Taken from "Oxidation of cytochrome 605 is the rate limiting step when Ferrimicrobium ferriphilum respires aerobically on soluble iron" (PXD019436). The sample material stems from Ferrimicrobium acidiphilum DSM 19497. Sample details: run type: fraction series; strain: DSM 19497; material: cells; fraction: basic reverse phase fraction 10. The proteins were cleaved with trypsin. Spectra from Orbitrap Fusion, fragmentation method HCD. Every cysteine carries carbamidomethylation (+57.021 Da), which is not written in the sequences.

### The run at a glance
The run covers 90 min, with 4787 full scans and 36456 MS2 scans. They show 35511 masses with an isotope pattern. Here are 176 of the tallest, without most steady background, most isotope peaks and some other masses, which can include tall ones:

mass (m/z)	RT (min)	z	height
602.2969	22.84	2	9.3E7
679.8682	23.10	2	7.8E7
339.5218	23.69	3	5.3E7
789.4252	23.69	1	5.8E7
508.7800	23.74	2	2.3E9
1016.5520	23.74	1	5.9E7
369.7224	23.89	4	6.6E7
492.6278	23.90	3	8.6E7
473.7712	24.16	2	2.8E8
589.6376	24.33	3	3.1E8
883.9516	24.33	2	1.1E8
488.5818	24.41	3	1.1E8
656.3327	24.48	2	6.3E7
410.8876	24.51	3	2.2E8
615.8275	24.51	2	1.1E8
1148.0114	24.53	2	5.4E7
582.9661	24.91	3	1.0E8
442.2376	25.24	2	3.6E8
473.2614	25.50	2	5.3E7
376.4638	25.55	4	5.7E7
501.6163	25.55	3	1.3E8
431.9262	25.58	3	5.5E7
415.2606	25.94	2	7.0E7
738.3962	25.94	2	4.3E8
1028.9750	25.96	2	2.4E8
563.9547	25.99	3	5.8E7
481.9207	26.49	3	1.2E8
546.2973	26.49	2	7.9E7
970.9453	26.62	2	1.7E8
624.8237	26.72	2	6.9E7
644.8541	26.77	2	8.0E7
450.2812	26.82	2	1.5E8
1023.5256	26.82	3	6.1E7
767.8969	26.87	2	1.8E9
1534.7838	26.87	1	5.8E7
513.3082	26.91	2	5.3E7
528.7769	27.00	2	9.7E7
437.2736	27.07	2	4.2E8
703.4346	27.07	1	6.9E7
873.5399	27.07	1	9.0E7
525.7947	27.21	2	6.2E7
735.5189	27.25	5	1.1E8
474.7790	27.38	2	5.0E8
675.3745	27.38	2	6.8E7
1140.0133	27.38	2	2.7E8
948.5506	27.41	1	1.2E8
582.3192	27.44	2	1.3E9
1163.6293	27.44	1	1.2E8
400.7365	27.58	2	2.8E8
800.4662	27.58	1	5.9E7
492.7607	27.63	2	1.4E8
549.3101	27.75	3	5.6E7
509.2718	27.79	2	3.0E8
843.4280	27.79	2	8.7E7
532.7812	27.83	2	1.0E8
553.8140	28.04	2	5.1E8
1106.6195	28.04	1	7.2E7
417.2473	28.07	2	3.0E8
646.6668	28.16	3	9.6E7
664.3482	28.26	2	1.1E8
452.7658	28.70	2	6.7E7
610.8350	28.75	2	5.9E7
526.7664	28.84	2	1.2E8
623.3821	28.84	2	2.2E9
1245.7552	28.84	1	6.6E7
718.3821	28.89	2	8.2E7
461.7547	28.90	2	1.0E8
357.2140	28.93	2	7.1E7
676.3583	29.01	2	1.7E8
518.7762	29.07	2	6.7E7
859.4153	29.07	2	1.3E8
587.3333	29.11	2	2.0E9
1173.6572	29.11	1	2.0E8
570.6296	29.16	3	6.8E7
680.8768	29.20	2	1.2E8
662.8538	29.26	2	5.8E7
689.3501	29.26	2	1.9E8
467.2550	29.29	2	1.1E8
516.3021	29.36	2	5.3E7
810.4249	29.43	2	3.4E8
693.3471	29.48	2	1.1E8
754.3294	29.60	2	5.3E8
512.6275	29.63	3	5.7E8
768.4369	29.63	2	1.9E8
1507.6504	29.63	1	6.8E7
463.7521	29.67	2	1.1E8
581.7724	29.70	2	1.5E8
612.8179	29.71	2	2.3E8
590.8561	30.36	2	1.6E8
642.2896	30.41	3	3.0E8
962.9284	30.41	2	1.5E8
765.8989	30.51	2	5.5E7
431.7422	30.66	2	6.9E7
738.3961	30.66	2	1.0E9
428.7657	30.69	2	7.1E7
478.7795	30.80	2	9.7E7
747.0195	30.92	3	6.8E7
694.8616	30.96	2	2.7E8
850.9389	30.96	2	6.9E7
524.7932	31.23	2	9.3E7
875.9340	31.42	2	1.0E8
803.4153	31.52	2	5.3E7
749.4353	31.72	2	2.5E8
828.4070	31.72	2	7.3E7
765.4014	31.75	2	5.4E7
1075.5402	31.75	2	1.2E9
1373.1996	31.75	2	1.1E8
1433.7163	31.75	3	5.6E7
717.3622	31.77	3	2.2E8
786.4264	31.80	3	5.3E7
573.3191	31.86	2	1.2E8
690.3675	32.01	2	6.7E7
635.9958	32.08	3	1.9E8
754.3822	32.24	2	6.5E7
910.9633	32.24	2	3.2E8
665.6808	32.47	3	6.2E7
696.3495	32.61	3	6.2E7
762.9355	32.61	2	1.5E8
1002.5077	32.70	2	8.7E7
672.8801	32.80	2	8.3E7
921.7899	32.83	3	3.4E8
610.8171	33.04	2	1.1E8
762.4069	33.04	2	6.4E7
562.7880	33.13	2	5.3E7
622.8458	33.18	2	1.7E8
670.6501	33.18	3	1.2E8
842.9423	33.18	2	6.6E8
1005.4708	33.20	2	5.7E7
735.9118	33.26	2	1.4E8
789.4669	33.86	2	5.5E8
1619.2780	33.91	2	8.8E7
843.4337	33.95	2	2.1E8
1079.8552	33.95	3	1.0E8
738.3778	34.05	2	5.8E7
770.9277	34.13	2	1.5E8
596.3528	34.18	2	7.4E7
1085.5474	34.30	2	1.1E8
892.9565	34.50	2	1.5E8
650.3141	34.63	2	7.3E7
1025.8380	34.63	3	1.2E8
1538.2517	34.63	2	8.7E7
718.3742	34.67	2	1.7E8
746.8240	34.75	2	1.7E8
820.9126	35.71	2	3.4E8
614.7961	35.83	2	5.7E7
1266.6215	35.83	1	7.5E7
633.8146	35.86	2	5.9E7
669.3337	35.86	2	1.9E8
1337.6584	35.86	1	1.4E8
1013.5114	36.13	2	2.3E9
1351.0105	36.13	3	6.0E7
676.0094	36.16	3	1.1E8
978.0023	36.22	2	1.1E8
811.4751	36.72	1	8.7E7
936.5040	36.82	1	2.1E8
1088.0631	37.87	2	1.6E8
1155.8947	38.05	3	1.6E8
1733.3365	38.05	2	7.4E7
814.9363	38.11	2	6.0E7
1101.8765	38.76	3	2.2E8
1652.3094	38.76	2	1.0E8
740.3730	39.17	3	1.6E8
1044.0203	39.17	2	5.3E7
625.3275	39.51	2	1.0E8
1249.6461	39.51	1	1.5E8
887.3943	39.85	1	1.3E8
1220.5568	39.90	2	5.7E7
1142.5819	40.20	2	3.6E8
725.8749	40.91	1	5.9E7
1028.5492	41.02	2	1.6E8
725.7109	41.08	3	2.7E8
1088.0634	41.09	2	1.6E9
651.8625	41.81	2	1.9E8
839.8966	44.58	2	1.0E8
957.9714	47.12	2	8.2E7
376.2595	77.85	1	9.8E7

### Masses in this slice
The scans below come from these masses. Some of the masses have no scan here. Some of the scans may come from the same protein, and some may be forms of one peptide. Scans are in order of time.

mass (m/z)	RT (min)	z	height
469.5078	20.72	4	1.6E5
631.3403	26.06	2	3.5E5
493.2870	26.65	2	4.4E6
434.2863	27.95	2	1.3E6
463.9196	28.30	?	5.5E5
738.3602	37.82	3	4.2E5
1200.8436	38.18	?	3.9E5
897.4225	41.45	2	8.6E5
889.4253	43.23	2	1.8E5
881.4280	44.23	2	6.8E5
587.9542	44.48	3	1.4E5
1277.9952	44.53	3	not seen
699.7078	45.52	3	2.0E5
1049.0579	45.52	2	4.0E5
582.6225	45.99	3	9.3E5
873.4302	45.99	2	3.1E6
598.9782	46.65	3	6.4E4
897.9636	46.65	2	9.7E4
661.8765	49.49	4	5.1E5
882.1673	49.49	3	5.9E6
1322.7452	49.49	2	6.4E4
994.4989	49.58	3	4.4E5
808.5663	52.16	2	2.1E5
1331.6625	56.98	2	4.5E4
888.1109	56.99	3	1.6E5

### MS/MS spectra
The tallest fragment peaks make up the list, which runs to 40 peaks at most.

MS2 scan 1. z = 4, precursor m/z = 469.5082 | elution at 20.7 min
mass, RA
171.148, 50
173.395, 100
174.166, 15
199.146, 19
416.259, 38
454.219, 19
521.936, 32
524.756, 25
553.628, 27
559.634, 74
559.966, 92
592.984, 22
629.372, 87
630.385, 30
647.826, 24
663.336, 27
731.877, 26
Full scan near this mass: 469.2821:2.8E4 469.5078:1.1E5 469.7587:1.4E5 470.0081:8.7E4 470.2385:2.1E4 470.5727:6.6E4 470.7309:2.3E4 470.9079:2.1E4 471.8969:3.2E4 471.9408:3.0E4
Leading candidate: VVITHGHHDHIGGVGALR
Assignment confidence: 90%
Source protein: Putative metallo-hydrolase (FEAC_01170, A0A0D8FY33)
Labelled peaks: 416.259: y4, 629.372: y7 +GGV, 663.336: y13^2+, 731.877: y14^2+ +H, 521.936: y15^3+ +T, 559.634: y16^3+ +I, 199.146: b2 +VV, 171.148: a2, 559.966: y16^3+ iso1

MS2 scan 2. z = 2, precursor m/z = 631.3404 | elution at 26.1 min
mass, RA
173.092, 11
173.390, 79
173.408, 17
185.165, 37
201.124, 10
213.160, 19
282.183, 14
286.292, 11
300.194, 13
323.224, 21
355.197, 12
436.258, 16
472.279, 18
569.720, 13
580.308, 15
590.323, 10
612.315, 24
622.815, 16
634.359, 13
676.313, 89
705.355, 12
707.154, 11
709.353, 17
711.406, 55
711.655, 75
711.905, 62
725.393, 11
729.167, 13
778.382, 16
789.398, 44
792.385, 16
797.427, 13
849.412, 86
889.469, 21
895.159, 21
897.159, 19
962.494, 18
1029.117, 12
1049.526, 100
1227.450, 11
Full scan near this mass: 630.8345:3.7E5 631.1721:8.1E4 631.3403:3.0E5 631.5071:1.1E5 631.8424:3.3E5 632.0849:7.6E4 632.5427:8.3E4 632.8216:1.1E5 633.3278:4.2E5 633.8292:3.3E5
Leading candidate: LVSLGSDTGGSIR
Assignment confidence: 99%
Source protein: Glutamyl-tRNA(Gln) amidotransferase subunit A (gatA1, A0A0D8FW34)
Labelled peaks: 590.323: y6, 705.355: y7 +D, 792.385: y8 +S, 849.412: y9 +G, 962.494: y10 +L, 1049.526: y11 +S, 213.160: b2 +LV, 300.194: b3 +S, 282.183: b3-18, 185.165: a2

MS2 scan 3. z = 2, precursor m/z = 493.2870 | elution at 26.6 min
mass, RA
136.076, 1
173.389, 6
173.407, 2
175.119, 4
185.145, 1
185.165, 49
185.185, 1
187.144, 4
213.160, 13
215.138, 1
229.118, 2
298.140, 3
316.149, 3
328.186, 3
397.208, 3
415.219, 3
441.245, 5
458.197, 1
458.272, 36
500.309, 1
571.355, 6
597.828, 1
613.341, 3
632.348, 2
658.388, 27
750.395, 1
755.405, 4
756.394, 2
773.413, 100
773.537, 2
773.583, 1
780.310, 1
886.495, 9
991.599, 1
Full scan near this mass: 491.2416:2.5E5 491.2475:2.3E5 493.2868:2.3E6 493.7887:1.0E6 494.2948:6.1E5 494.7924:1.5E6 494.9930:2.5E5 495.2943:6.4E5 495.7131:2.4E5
Leading candidate: VIDSLPSVR
Assignment confidence: 99%
Source protein: Multifunctional 2-oxoglutarate metabolism enzyme (kgd, A0A0D8FS52)
Labelled peaks: 175.119: y1 +R, 458.272: y4 +PSV, 571.355: y5 +L, 658.388: y6 +S, 773.413: y7 +D, 886.495: y8 +I, 213.160: b2 +VI, 328.186: b3 +D, 415.219: b4 +S, 441.245: y4-17, 755.405: y7-18, 756.394: y7-17, 397.208: b4-18, 185.165: a2, 229.118: int. ID, 298.140: int. IDS-18, 316.149: int. IDS

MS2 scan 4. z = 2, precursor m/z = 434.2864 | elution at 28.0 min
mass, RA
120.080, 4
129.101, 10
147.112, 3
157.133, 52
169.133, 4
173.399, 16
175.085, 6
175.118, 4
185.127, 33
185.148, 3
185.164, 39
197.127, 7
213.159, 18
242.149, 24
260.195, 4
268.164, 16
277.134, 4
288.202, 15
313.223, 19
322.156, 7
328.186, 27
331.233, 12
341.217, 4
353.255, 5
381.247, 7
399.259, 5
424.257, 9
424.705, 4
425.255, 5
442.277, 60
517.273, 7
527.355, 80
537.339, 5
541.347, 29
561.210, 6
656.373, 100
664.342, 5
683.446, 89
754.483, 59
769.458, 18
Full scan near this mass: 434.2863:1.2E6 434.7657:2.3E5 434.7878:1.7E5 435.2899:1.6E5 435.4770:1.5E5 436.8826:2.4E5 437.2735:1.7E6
Leading candidate: LAGVPVALK
Assignment confidence: 99%
Source protein: Glutamyl-tRNA(Gln) amidotransferase subunit A (gatA1, A0A0D8FW34)
Labelled peaks: 147.112: y1 +K, 260.195: y2 +L, 331.233: y3 +A, 527.355: y5 +PV, 683.446: y7 +GV, 754.483: y8 +A, 185.127: b2 +LA, 242.149: b3 +G, 341.217: b4 +V, 537.339: b6 +PV, 129.101: y1-18, 313.223: y3-18, 157.133: a2, 169.133: int. VP-28, 197.127: int. VP, 268.164: int. PVA, 381.247: int. PVAL

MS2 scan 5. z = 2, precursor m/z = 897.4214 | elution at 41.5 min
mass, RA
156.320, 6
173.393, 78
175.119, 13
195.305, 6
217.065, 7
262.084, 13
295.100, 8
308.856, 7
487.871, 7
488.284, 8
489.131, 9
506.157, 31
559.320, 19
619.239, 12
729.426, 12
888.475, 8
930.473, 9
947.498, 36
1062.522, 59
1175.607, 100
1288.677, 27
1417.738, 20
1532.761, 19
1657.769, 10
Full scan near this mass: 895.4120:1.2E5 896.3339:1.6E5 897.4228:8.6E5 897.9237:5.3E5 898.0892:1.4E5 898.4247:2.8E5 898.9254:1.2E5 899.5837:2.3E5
Leading candidate: M[Oxidation]NDEILDW[Dioxidation]GIAELAR
Assignment confidence: 90%
Source protein: Glutamyl-tRNA(Gln) amidotransferase subunit A (gatA1, A0A0D8FW34)
Labelled peaks: 175.119: y1 +R, 488.284: y4 +ELA, 559.320: y5 +A, 729.426: y7 +GI, 947.498: y8 +W[Dioxidation], 1062.522: y9 +D, 1175.607: y10 +L, 1288.677: y11 +I, 1417.738: y12 +E, 1532.761: y13 +D, 262.084: b2 +M[Oxidation]N, 506.157: b4 +DE, 619.239: b5 +I, 930.473: y8-17, 489.131: b4-17

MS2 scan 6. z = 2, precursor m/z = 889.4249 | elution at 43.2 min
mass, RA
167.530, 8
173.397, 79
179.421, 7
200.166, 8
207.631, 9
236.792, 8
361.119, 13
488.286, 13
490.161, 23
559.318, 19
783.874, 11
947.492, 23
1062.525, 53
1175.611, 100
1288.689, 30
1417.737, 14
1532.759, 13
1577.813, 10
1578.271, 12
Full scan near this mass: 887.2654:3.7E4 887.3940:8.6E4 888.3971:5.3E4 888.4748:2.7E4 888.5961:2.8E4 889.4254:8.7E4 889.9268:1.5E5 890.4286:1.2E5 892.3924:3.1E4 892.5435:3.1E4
Relative to scan 5, the neutral mass is about 15.99 Da lighter. The peaks in common include that scan's y4, y5, y8, y9, y10, y11, y12 and y13. Moved by the same mass: scan 5's b4 to 490.161.
Leading candidate: MNDEILDW[Dioxidation]GIAELAR
Assignment confidence: 85%
Source protein: Glutamyl-tRNA(Gln) amidotransferase subunit A (gatA1, A0A0D8FW34)
Labelled peaks: 488.286: y4, 559.318: y5 +A, 947.492: y8 +W[Dioxidation]GI, 1062.525: y9 +D, 1175.611: y10 +L, 1288.689: y11 +I, 1417.737: y12 +E, 1532.759: y13 +D, 361.119: b3 +MND, 490.161: b4 +E

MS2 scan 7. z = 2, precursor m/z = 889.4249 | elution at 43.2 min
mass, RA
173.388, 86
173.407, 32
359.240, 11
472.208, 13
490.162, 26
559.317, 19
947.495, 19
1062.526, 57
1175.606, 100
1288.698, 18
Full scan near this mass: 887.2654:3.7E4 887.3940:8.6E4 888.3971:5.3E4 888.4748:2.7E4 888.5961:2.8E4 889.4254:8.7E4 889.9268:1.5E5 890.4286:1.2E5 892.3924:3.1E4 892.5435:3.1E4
Leading candidate: MNDEILDW[Dioxidation]GIAELAR
Assignment confidence: 40%
Source protein: Glutamyl-tRNA(Gln) amidotransferase subunit A (gatA1, A0A0D8FW34), if the peptide is right
Labelled peaks: 359.240: y3 +LAR, 559.317: y5 +AE, 947.495: y8 +W[Dioxidation]GI, 1062.526: y9 +D, 1175.606: y10 +L, 1288.698: y11 +I, 490.162: b4

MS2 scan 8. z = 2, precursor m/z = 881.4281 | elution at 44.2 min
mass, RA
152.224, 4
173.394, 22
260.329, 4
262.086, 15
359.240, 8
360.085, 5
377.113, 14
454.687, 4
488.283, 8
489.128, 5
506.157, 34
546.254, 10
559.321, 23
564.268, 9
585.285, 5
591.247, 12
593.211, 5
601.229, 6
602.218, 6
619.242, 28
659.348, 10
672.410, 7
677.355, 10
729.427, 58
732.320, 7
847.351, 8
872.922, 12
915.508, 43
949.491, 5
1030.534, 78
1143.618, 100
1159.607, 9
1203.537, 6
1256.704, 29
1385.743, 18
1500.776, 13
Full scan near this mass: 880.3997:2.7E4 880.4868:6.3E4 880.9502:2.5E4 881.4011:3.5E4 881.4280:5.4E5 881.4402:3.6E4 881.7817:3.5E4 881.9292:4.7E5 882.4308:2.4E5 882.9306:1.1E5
Against scan 5, the neutral mass is about 31.99 Da lighter. Shared peaks include that scan's b2, b4, b5, y4, y5 and y7. Moved by the same mass: scan 5's y8 to 915.508, y9 to 1030.534, y10 to 1143.618, y11 to 1256.704, y12 to 1385.743.
Leading candidate: M[Oxidation]NDEILDWGIAELAR
Assignment confidence: 99%
Source protein: Glutamyl-tRNA(Gln) amidotransferase subunit A (gatA1, A0A0D8FW34)
Labelled peaks: 359.240: y3 +LAR, 488.283: y4 +E, 559.321: y5 +A, 672.410: y6 +I, 729.427: y7 +G, 915.508: y8 +W, 1030.534: y9 +D, 1143.618: y10 +L, 1256.704: y11 +I, 1385.743: y12 +E, 1500.776: y13 +D, 262.086: b2 +M[Oxidation]N, 377.113: b3 +D, 506.157: b4 +E, 619.242: b5 +I, 732.320: b6 +L, 847.351: b7 +D, 1203.537: b10 +WGI, 360.085: b3-17, 489.128: b4-17, 601.229: b5-18, 602.218: b5-17, 591.247: a5, 872.922: prec-17^2+

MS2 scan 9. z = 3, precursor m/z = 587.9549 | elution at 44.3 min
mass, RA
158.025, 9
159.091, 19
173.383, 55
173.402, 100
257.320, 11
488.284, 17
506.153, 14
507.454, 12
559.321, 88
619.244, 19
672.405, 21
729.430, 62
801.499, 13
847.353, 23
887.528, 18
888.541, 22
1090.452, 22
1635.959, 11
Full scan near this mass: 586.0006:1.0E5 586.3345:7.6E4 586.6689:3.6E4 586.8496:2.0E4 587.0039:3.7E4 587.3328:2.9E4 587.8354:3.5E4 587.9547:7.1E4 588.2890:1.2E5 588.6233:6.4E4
Same neutral mass as scan 8, in a different charge state and at about the same time. Recurring here: scan 8's b4, b5, b7, y4, y5, y6 and y7.
Leading candidate: M[Oxidation]NDEILDWGIAELAR
Assignment confidence: 99%
Source protein: Glutamyl-tRNA(Gln) amidotransferase subunit A (gatA1, A0A0D8FW34)
Labelled peaks: 488.284: y4, 559.321: y5 +A, 672.405: y6 +I, 729.430: y7 +G, 506.153: b4, 619.244: b5 +I, 847.353: b7 +LD, 1090.452: b9 +WG, 159.091: imm. W

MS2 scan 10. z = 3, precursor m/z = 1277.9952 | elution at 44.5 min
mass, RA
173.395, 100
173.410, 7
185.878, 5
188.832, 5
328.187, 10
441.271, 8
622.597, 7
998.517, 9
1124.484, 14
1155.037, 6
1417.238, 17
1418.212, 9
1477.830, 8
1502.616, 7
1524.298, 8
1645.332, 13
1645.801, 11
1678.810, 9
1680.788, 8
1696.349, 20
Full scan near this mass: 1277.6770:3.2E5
Leading candidate: DVIITGGENVSSIEVEDALFQHPAVSEVAVIGVPDPK isolated at M+1
Assignment confidence: 60%
Source protein: Long-chain-fatty-acid--CoA ligase (FEAC_01680, A0A0D8FYC7), if the peptide is right
Labelled peaks: 1477.830: y15, 1417.238: y27^2+, 1645.332: y32^2+, 328.187: b3 +DVI, 441.271: b4 +I, 998.517: b10

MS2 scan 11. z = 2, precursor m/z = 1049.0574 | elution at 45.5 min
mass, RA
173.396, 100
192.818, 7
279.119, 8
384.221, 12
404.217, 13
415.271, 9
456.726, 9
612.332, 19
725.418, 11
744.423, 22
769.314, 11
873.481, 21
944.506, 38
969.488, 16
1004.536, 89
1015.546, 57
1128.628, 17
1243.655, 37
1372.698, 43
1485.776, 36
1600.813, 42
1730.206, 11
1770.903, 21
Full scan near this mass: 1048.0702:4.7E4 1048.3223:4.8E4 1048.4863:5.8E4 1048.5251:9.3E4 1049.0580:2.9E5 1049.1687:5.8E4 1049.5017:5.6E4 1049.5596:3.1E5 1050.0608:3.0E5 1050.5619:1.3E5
Leading candidate: LAAAGLDLEDLAAQ[Deamidated]LQVEGAK
Assignment confidence: 98%
Source protein: Transaldolase (tal, A0A0D8FYC5)
Labelled peaks: 404.217: y4, 744.423: y7 +LQV, 873.481: y8 +Q[Deamidated], 944.506: y9 +A, 1015.546: y10 +A, 1128.628: y11 +L, 1243.655: y12 +D, 1372.698: y13 +E, 1485.776: y14 +L, 1600.813: y15 +D, 1770.903: y17 +GL, 384.221: b5, 612.332: b7 +LD, 725.418: b8 +L, 969.488: b10 +ED

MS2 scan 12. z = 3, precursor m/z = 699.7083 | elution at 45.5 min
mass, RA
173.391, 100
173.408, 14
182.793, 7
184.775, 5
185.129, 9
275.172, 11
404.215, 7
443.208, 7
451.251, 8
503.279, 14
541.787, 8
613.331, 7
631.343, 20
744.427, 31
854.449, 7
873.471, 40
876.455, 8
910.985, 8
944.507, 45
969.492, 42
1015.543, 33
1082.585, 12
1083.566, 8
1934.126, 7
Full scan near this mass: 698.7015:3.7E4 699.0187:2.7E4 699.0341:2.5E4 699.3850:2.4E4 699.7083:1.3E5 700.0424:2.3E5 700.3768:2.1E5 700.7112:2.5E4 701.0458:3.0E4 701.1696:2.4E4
Same neutral mass as scan 11, in a different charge state and at about the same time. Recurring here: scan 11's b10, y4, y7, y8, y9 and y10.
Leading candidate: LAAAGLDLEDLAAQ[Deamidated]LQVEGAK
Assignment confidence: 99%
Source protein: Transaldolase (tal, A0A0D8FYC5)
Labelled peaks: 275.172: y3 +GAK, 404.215: y4 +E, 503.279: y5 +V, 631.343: y6 +Q, 744.427: y7 +L, 873.471: y8 +Q[Deamidated], 944.507: y9 +A, 1015.543: y10 +A, 185.129: b2 +LA, 969.492: b10, 1082.585: b11 +L, 613.331: y6-18

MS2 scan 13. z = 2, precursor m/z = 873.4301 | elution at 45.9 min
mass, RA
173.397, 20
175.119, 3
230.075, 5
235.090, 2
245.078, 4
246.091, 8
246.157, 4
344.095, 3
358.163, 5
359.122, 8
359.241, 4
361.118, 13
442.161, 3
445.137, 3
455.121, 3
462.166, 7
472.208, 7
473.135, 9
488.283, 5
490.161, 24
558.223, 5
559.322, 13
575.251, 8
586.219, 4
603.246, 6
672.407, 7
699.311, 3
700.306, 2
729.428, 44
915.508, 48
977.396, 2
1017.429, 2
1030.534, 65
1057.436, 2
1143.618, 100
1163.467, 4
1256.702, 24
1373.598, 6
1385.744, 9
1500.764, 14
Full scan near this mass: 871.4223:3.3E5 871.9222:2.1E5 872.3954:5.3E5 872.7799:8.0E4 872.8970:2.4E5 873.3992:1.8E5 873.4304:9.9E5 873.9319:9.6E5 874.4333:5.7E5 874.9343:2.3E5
Compared with scan 8, this peptide measures about 16.00 Da lighter. The peaks in common include scan 8's y6, y7, y8, y9, y10, y11, y12 and y13. Shifted by that mass: that scan's b2 to 246.091, b3 to 361.118, b4 to 490.161, b5 to 603.246.
Leading candidate: MNDEILDWGIAELAR
Assignment confidence: 99%
Source protein: Glutamyl-tRNA(Gln) amidotransferase subunit A (gatA1, A0A0D8FW34)
Labelled peaks: 175.119: y1 +R, 246.157: y2 +A, 359.241: y3 +L, 488.283: y4 +E, 559.322: y5 +A, 672.407: y6 +I, 729.428: y7 +G, 915.508: y8 +W, 1030.534: y9 +D, 1143.618: y10 +L, 1256.702: y11 +I, 1385.744: y12 +E, 1500.764: y13 +D, 246.091: b2 +MN, 361.118: b3 +D, 490.161: b4 +E, 603.246: b5 +I, 1017.429: b8 +LDW, 344.095: b3-17, 473.135: b4-17, 586.219: b5-17, 1057.436: b9-17, 462.166: a4, 575.251: a5, 230.075: int. ND, 245.078: int. DE, 358.163: int. DEI, 359.122: int. NDE, 472.208: int. NDEI

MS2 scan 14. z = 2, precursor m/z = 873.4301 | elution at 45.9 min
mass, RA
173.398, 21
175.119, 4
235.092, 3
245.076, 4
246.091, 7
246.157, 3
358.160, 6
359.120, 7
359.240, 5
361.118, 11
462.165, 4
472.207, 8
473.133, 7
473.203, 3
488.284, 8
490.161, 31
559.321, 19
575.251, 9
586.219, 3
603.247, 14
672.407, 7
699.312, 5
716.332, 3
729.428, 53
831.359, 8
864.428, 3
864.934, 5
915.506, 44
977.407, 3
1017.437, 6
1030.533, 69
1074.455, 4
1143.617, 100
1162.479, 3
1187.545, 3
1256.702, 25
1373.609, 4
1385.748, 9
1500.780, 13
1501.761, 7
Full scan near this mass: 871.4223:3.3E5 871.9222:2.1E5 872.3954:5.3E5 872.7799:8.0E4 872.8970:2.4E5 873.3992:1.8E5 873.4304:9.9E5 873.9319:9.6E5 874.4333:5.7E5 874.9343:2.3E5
The same precursor as scan 13 and at about the same time. Recurring here: that scan's y6, y7, y8, y9, y10, y11, y12 and y13.
Leading candidate: MNDEILDWGIAELAR
Assignment confidence: 99%
Source protein: Glutamyl-tRNA(Gln) amidotransferase subunit A (gatA1, A0A0D8FW34)
Labelled peaks: 175.119: y1 +R, 246.157: y2 +A, 359.240: y3 +L, 488.284: y4 +E, 559.321: y5 +A, 672.407: y6 +I, 729.428: y7 +G, 915.506: y8 +W, 1030.533: y9 +D, 1143.617: y10 +L, 1256.702: y11 +I, 1385.748: y12 +E, 1500.780: y13 +D, 246.091: b2 +MN, 361.118: b3 +D, 490.161: b4 +E, 603.247: b5 +I, 716.332: b6 +L, 831.359: b7 +D, 1017.437: b8 +W, 1074.455: b9 +G, 1187.545: b10 +I, 473.133: b4-17, 586.219: b5-17, 462.165: a4, 575.251: a5, 864.428: prec-18^2+, 245.076: int. DE, 358.160: int. DEI, 359.120: int. NDE, 472.207: int. NDEI, 864.934: prec-18^2+ iso1

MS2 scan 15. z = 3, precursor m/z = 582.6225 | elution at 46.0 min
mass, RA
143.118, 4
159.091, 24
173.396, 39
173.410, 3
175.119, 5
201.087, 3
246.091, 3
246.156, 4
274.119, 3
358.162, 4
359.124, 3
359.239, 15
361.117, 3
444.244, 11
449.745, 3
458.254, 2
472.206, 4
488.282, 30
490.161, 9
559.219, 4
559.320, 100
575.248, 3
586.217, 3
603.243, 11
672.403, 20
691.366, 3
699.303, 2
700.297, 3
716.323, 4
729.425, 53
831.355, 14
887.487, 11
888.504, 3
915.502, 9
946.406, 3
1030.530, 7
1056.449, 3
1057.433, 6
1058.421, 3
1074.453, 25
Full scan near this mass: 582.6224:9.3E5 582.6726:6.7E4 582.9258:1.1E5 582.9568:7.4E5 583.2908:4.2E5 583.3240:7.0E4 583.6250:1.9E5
The same neutral mass as scan 13, in a different charge state and at about the same time. Shared peaks include that scan's y2, y3, y4, y5, y6, y7, y8 and y9.
Leading candidate: MNDEILDWGIAELAR
Assignment confidence: 99%
Source protein: Glutamyl-tRNA(Gln) amidotransferase subunit A (gatA1, A0A0D8FW34)
Labelled peaks: 175.119: y1 +R, 246.156: y2 +A, 359.239: y3 +L, 488.282: y4 +E, 559.320: y5 +A, 672.403: y6 +I, 729.425: y7 +G, 915.502: y8 +W, 458.254: y8^2+, 1030.530: y9 +D, 246.091: b2 +MN, 361.117: b3 +D, 490.161: b4 +E, 603.243: b5 +I, 716.323: b6 +L, 831.355: b7 +D, 1074.453: b9 +WG, 449.745: y8-17^2+, 586.217: b5-17, 699.303: b6-17, 1056.449: b9-18, 1057.433: b9-17, 575.248: a5, 201.087: int. AE, 358.162: int. DEI, 472.206: int. NDEI, 159.091: imm. W

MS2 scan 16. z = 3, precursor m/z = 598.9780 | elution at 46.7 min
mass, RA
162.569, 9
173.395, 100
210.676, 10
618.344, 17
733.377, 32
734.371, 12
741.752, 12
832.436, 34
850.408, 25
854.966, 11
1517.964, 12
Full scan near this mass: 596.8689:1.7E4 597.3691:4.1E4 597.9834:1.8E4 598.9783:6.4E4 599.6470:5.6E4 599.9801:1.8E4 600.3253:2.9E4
Leading candidate: EMIYELAIVDLTDAAK
Assignment confidence: 90%
Source protein: Transaldolase (tal, A0A0D8FYC5)
Labelled peaks: 618.344: y6, 733.377: y7 +D, 832.436: y8 +V, 850.408: b7

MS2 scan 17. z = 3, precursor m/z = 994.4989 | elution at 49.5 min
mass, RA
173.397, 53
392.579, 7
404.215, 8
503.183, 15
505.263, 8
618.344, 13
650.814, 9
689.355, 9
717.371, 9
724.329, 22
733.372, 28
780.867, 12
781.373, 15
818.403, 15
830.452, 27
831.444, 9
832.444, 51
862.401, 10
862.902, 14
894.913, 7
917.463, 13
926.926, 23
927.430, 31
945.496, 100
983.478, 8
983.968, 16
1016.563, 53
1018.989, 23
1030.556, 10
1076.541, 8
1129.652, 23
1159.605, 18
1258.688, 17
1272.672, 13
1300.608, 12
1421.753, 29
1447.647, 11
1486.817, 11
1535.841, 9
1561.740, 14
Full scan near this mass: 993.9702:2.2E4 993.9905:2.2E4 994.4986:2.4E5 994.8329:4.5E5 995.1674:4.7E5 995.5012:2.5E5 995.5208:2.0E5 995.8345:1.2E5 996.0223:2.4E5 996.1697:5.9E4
Against scan 16, the neutral mass is about 1186.56 Da heavier. Recurring here: that scan's y6, y7 and y8.
Leading candidate: RFEAGGVLDPEEM[Oxidation]IYELAIVDLTDAAK
Assignment confidence: 99%
Source protein: Transaldolase (tal, A0A0D8FYC5)
Labelled peaks: 404.215: y4, 505.263: y5 +T, 618.344: y6 +L, 733.372: y7 +D, 832.444: y8 +V, 1016.563: y10 +AI, 1129.652: y11 +L, 1258.688: y12 +E, 1421.753: y13 +Y, 1076.541: y19^2+, 717.371: b7, 830.452: b8 +L, 945.496: b9 +D, 1300.608: b12 +PEE, 650.814: b12^2+, 1447.647: b13 +M[Oxidation], 724.329: b13^2+, 780.867: b14^2+ +I, 862.401: b15^2+ +Y, 926.926: b16^2+ +E, 983.478: b17^2+ +L, 1018.989: b18^2+ +A, 503.183: int. PEEM[Oxidation], 781.373: b14^2+ iso1, 862.902: b15^2+ iso1, 927.430: b16^2+ iso1

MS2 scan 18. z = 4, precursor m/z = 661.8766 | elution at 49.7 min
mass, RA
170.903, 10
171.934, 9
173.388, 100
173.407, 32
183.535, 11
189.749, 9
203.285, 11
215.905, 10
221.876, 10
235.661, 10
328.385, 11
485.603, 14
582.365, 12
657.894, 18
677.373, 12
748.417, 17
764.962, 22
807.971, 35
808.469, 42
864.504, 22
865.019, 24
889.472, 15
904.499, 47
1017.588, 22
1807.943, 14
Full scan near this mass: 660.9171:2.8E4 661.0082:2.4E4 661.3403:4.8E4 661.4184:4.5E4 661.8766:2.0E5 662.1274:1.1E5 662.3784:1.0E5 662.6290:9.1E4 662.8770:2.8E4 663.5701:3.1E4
Leading candidate: AAVFGVSDGLLSNVALILGVAGAHPAPK
Assignment confidence: 90%
Source protein: VIT family protein (FEAC_13680, A0A0D8FUT4)
Labelled peaks: 677.373: y7, 748.417: y8 +A, 904.499: y10 +GV, 1017.588: y11 +L, 657.894: y14^2+ +ALI, 807.971: y17^2+ +SNV, 864.504: y18^2+ +L, 808.469: y17^2+ iso1

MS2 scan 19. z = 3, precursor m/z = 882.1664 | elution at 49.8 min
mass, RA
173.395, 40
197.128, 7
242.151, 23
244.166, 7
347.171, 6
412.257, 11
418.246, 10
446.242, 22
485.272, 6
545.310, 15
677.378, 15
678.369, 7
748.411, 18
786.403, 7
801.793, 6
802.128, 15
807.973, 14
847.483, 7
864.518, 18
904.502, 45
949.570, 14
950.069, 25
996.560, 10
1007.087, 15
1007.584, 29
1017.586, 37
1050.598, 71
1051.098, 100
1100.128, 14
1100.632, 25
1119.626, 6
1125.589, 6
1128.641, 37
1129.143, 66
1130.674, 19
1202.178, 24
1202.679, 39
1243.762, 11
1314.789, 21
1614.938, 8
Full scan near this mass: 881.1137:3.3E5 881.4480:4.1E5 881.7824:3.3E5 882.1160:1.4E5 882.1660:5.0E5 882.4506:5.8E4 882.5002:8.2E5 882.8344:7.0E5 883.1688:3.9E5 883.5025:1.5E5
The same neutral mass as scan 18, at another charge and at about the same time. Recurring here: that scan's y7, y8, y10, y11, y17^2+ and y18^2+.
Leading candidate: AAVFGVSDGLLSNVALILGVAGAHPAPK
Assignment confidence: 99%
Source protein: VIT family protein (FEAC_13680, A0A0D8FUT4)
Labelled peaks: 244.166: y2 +PK, 412.257: y4 +PA, 677.378: y7 +GAH, 748.411: y8 +A, 847.483: y9 +V, 904.502: y10 +G, 1017.586: y11 +L, 1130.674: y12 +I, 1243.762: y13 +L, 1314.789: y14 +A, 1614.938: y17 +SNV, 807.973: y17^2+, 864.518: y18^2+ +L, 949.570: y20^2+ +GL, 1007.087: y21^2+ +D, 1050.598: y22^2+ +S, 1100.128: y23^2+ +V, 1128.641: y24^2+ +G, 1202.178: y25^2+ +F, 801.793: y25^3+, 242.151: b3 +AAV, 446.242: b5 +FG, 545.310: b6 +V, 418.246: a5, 802.128: y25^3+ iso1, 950.069: y20^2+ iso1, 1007.584: y21^2+ iso1, 1051.098: y22^2+ iso1, 1100.632: y23^2+ iso1, 1129.143: y24^2+ iso1, 1202.679: y25^2+ iso1

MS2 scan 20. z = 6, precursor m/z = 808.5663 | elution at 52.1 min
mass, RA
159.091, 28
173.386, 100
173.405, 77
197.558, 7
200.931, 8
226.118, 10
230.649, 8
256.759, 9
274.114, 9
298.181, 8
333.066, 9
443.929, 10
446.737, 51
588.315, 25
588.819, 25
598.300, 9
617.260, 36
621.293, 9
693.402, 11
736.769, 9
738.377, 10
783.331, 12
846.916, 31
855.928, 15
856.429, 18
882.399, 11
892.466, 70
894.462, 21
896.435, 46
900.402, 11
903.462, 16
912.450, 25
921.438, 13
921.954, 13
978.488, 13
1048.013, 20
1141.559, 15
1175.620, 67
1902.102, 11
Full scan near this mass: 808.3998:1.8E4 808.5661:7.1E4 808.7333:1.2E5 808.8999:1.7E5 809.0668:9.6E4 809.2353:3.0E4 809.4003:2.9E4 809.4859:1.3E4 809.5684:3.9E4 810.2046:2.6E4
Leading candidate: no reliable match

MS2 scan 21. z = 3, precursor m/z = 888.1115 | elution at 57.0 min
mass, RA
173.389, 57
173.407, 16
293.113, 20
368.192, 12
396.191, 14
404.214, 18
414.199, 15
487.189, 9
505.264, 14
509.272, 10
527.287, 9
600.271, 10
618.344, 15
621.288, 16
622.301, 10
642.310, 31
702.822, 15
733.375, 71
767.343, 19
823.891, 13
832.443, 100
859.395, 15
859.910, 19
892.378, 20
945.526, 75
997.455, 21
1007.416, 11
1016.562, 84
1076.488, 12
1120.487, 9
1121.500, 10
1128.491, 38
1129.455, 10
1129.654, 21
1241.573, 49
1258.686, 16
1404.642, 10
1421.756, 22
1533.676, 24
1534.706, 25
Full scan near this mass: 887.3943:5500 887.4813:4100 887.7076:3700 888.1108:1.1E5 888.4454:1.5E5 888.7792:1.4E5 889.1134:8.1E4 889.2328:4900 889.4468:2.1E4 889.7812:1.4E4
Against scan 16, this peptide measures about 867.40 Da heavier. The peaks in common include that scan's y6, y7 and y8.
Leading candidate: EAGGVLDPEEMIYELAIVDLTDAAK
Assignment confidence: 99%
Source protein: Transaldolase (tal, A0A0D8FYC5)
Labelled peaks: 404.214: y4, 505.264: y5 +T, 618.344: y6 +L, 733.375: y7 +D, 832.443: y8 +V, 945.526: y9 +I, 1016.562: y10 +A, 1129.654: y11 +L, 1258.686: y12 +E, 1421.756: y13 +Y, 414.199: b5, 527.287: b6 +L, 642.310: b7 +D, 997.455: b10 +PEE, 1128.491: b11 +M, 1241.573: b12 +I, 1404.642: b13 +Y, 1533.676: b14 +E, 396.191: b5-18, 509.272: b6-18, 293.113: int. YE, 487.189: int. PEEM, 600.271: int. PEEMI

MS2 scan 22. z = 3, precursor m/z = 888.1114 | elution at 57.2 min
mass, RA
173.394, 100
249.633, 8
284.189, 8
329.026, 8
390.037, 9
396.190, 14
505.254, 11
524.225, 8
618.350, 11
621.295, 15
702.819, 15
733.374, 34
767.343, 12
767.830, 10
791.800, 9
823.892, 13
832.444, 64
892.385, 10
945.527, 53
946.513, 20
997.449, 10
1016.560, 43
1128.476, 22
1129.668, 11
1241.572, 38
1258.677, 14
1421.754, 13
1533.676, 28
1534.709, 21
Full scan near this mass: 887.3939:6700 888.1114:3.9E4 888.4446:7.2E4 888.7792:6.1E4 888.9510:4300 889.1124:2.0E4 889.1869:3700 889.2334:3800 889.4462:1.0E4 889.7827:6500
The same precursor as scan 21 and at about the same time. Shared peaks include scan 21's y5, y6, y7, y8, y9, y10, y12 and y13.
Leading candidate: EAGGVLDPEEMIYELAIVDLTDAAK
Assignment confidence: 90%
Source protein: Transaldolase (tal, A0A0D8FYC5)
Labelled peaks: 505.254: y5, 618.350: y6 +L, 733.374: y7 +D, 832.444: y8 +V, 945.527: y9 +I, 1016.560: y10 +A, 1258.677: y12 +EL, 1421.754: y13 +Y, 997.449: b10, 1128.476: b11 +M, 1241.572: b12 +I, 1533.676: b14 +YE, 396.190: b5-18

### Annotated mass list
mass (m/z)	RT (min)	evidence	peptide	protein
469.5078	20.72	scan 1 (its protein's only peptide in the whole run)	VVITHGHHDHIGGVGALR	Putative metallo-hydrolase (A0A0D8FY33) (rests on one peptide)
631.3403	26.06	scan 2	LVSLGSDTGGSIR	gatA1
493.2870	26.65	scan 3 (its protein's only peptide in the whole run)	VIDSLPSVR	kgd (rests on one peptide)
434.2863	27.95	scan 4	LAGVPVALK	gatA1
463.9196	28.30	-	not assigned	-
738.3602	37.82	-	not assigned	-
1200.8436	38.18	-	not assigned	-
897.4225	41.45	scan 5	M[Oxidation]NDEILDW[Dioxidation]GIAELAR	gatA1
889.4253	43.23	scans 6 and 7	MNDEILDW[Dioxidation]GIAELAR	gatA1
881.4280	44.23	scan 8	M[Oxidation]NDEILDWGIAELAR	gatA1
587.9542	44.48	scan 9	M[Oxidation]NDEILDWGIAELAR	gatA1
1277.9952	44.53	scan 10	DVIITGGENVSSIEVEDALFQHPAVSEVAVIGVPDPK isolated at M+1 (uncertain)	Long-chain-fatty-acid--CoA ligase (A0A0D8FYC7), if the peptide is right
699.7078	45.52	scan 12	LAAAGLDLEDLAAQ[Deamidated]LQVEGAK	tal
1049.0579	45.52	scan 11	LAAAGLDLEDLAAQ[Deamidated]LQVEGAK	tal
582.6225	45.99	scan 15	MNDEILDWGIAELAR	gatA1
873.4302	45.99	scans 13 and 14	MNDEILDWGIAELAR	gatA1
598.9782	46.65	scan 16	EMIYELAIVDLTDAAK	tal
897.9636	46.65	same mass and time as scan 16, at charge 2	EMIYELAIVDLTDAAK	tal
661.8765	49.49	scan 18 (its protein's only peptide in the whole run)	AAVFGVSDGLLSNVALILGVAGAHPAPK	VIT family protein (A0A0D8FUT4) (rests on one peptide)
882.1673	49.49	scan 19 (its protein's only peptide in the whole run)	AAVFGVSDGLLSNVALILGVAGAHPAPK	VIT family protein (A0A0D8FUT4) (rests on one peptide)
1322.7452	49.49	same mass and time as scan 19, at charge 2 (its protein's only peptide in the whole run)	AAVFGVSDGLLSNVALILGVAGAHPAPK	VIT family protein (A0A0D8FUT4) (rests on one peptide)
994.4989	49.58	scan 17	RFEAGGVLDPEEM[Oxidation]IYELAIVDLTDAAK	tal
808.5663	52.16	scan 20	not assigned	-
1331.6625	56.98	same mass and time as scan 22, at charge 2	EAGGVLDPEEMIYELAIVDLTDAAK	tal
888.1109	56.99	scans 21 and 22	EAGGVLDPEEMIYELAIVDLTDAAK	tal

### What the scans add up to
- Scans 2, 4, 5, 6, 8, 9, 13, 14 and 15: 3 peptides of Glutamyl-tRNA(Gln) amidotransferase subunit A (gatA1, A0A0D8FW34). These scans cover residues 1-15, 73-81 and 170-182 of its 478 residues. Scan 7 may belong here too.
- Scans 11, 12, 16, 17, 21 and 22: 4 peptides of Transaldolase (tal, A0A0D8FYC5). These scans cover residues 64-90 and 318-338 of its 357 residues.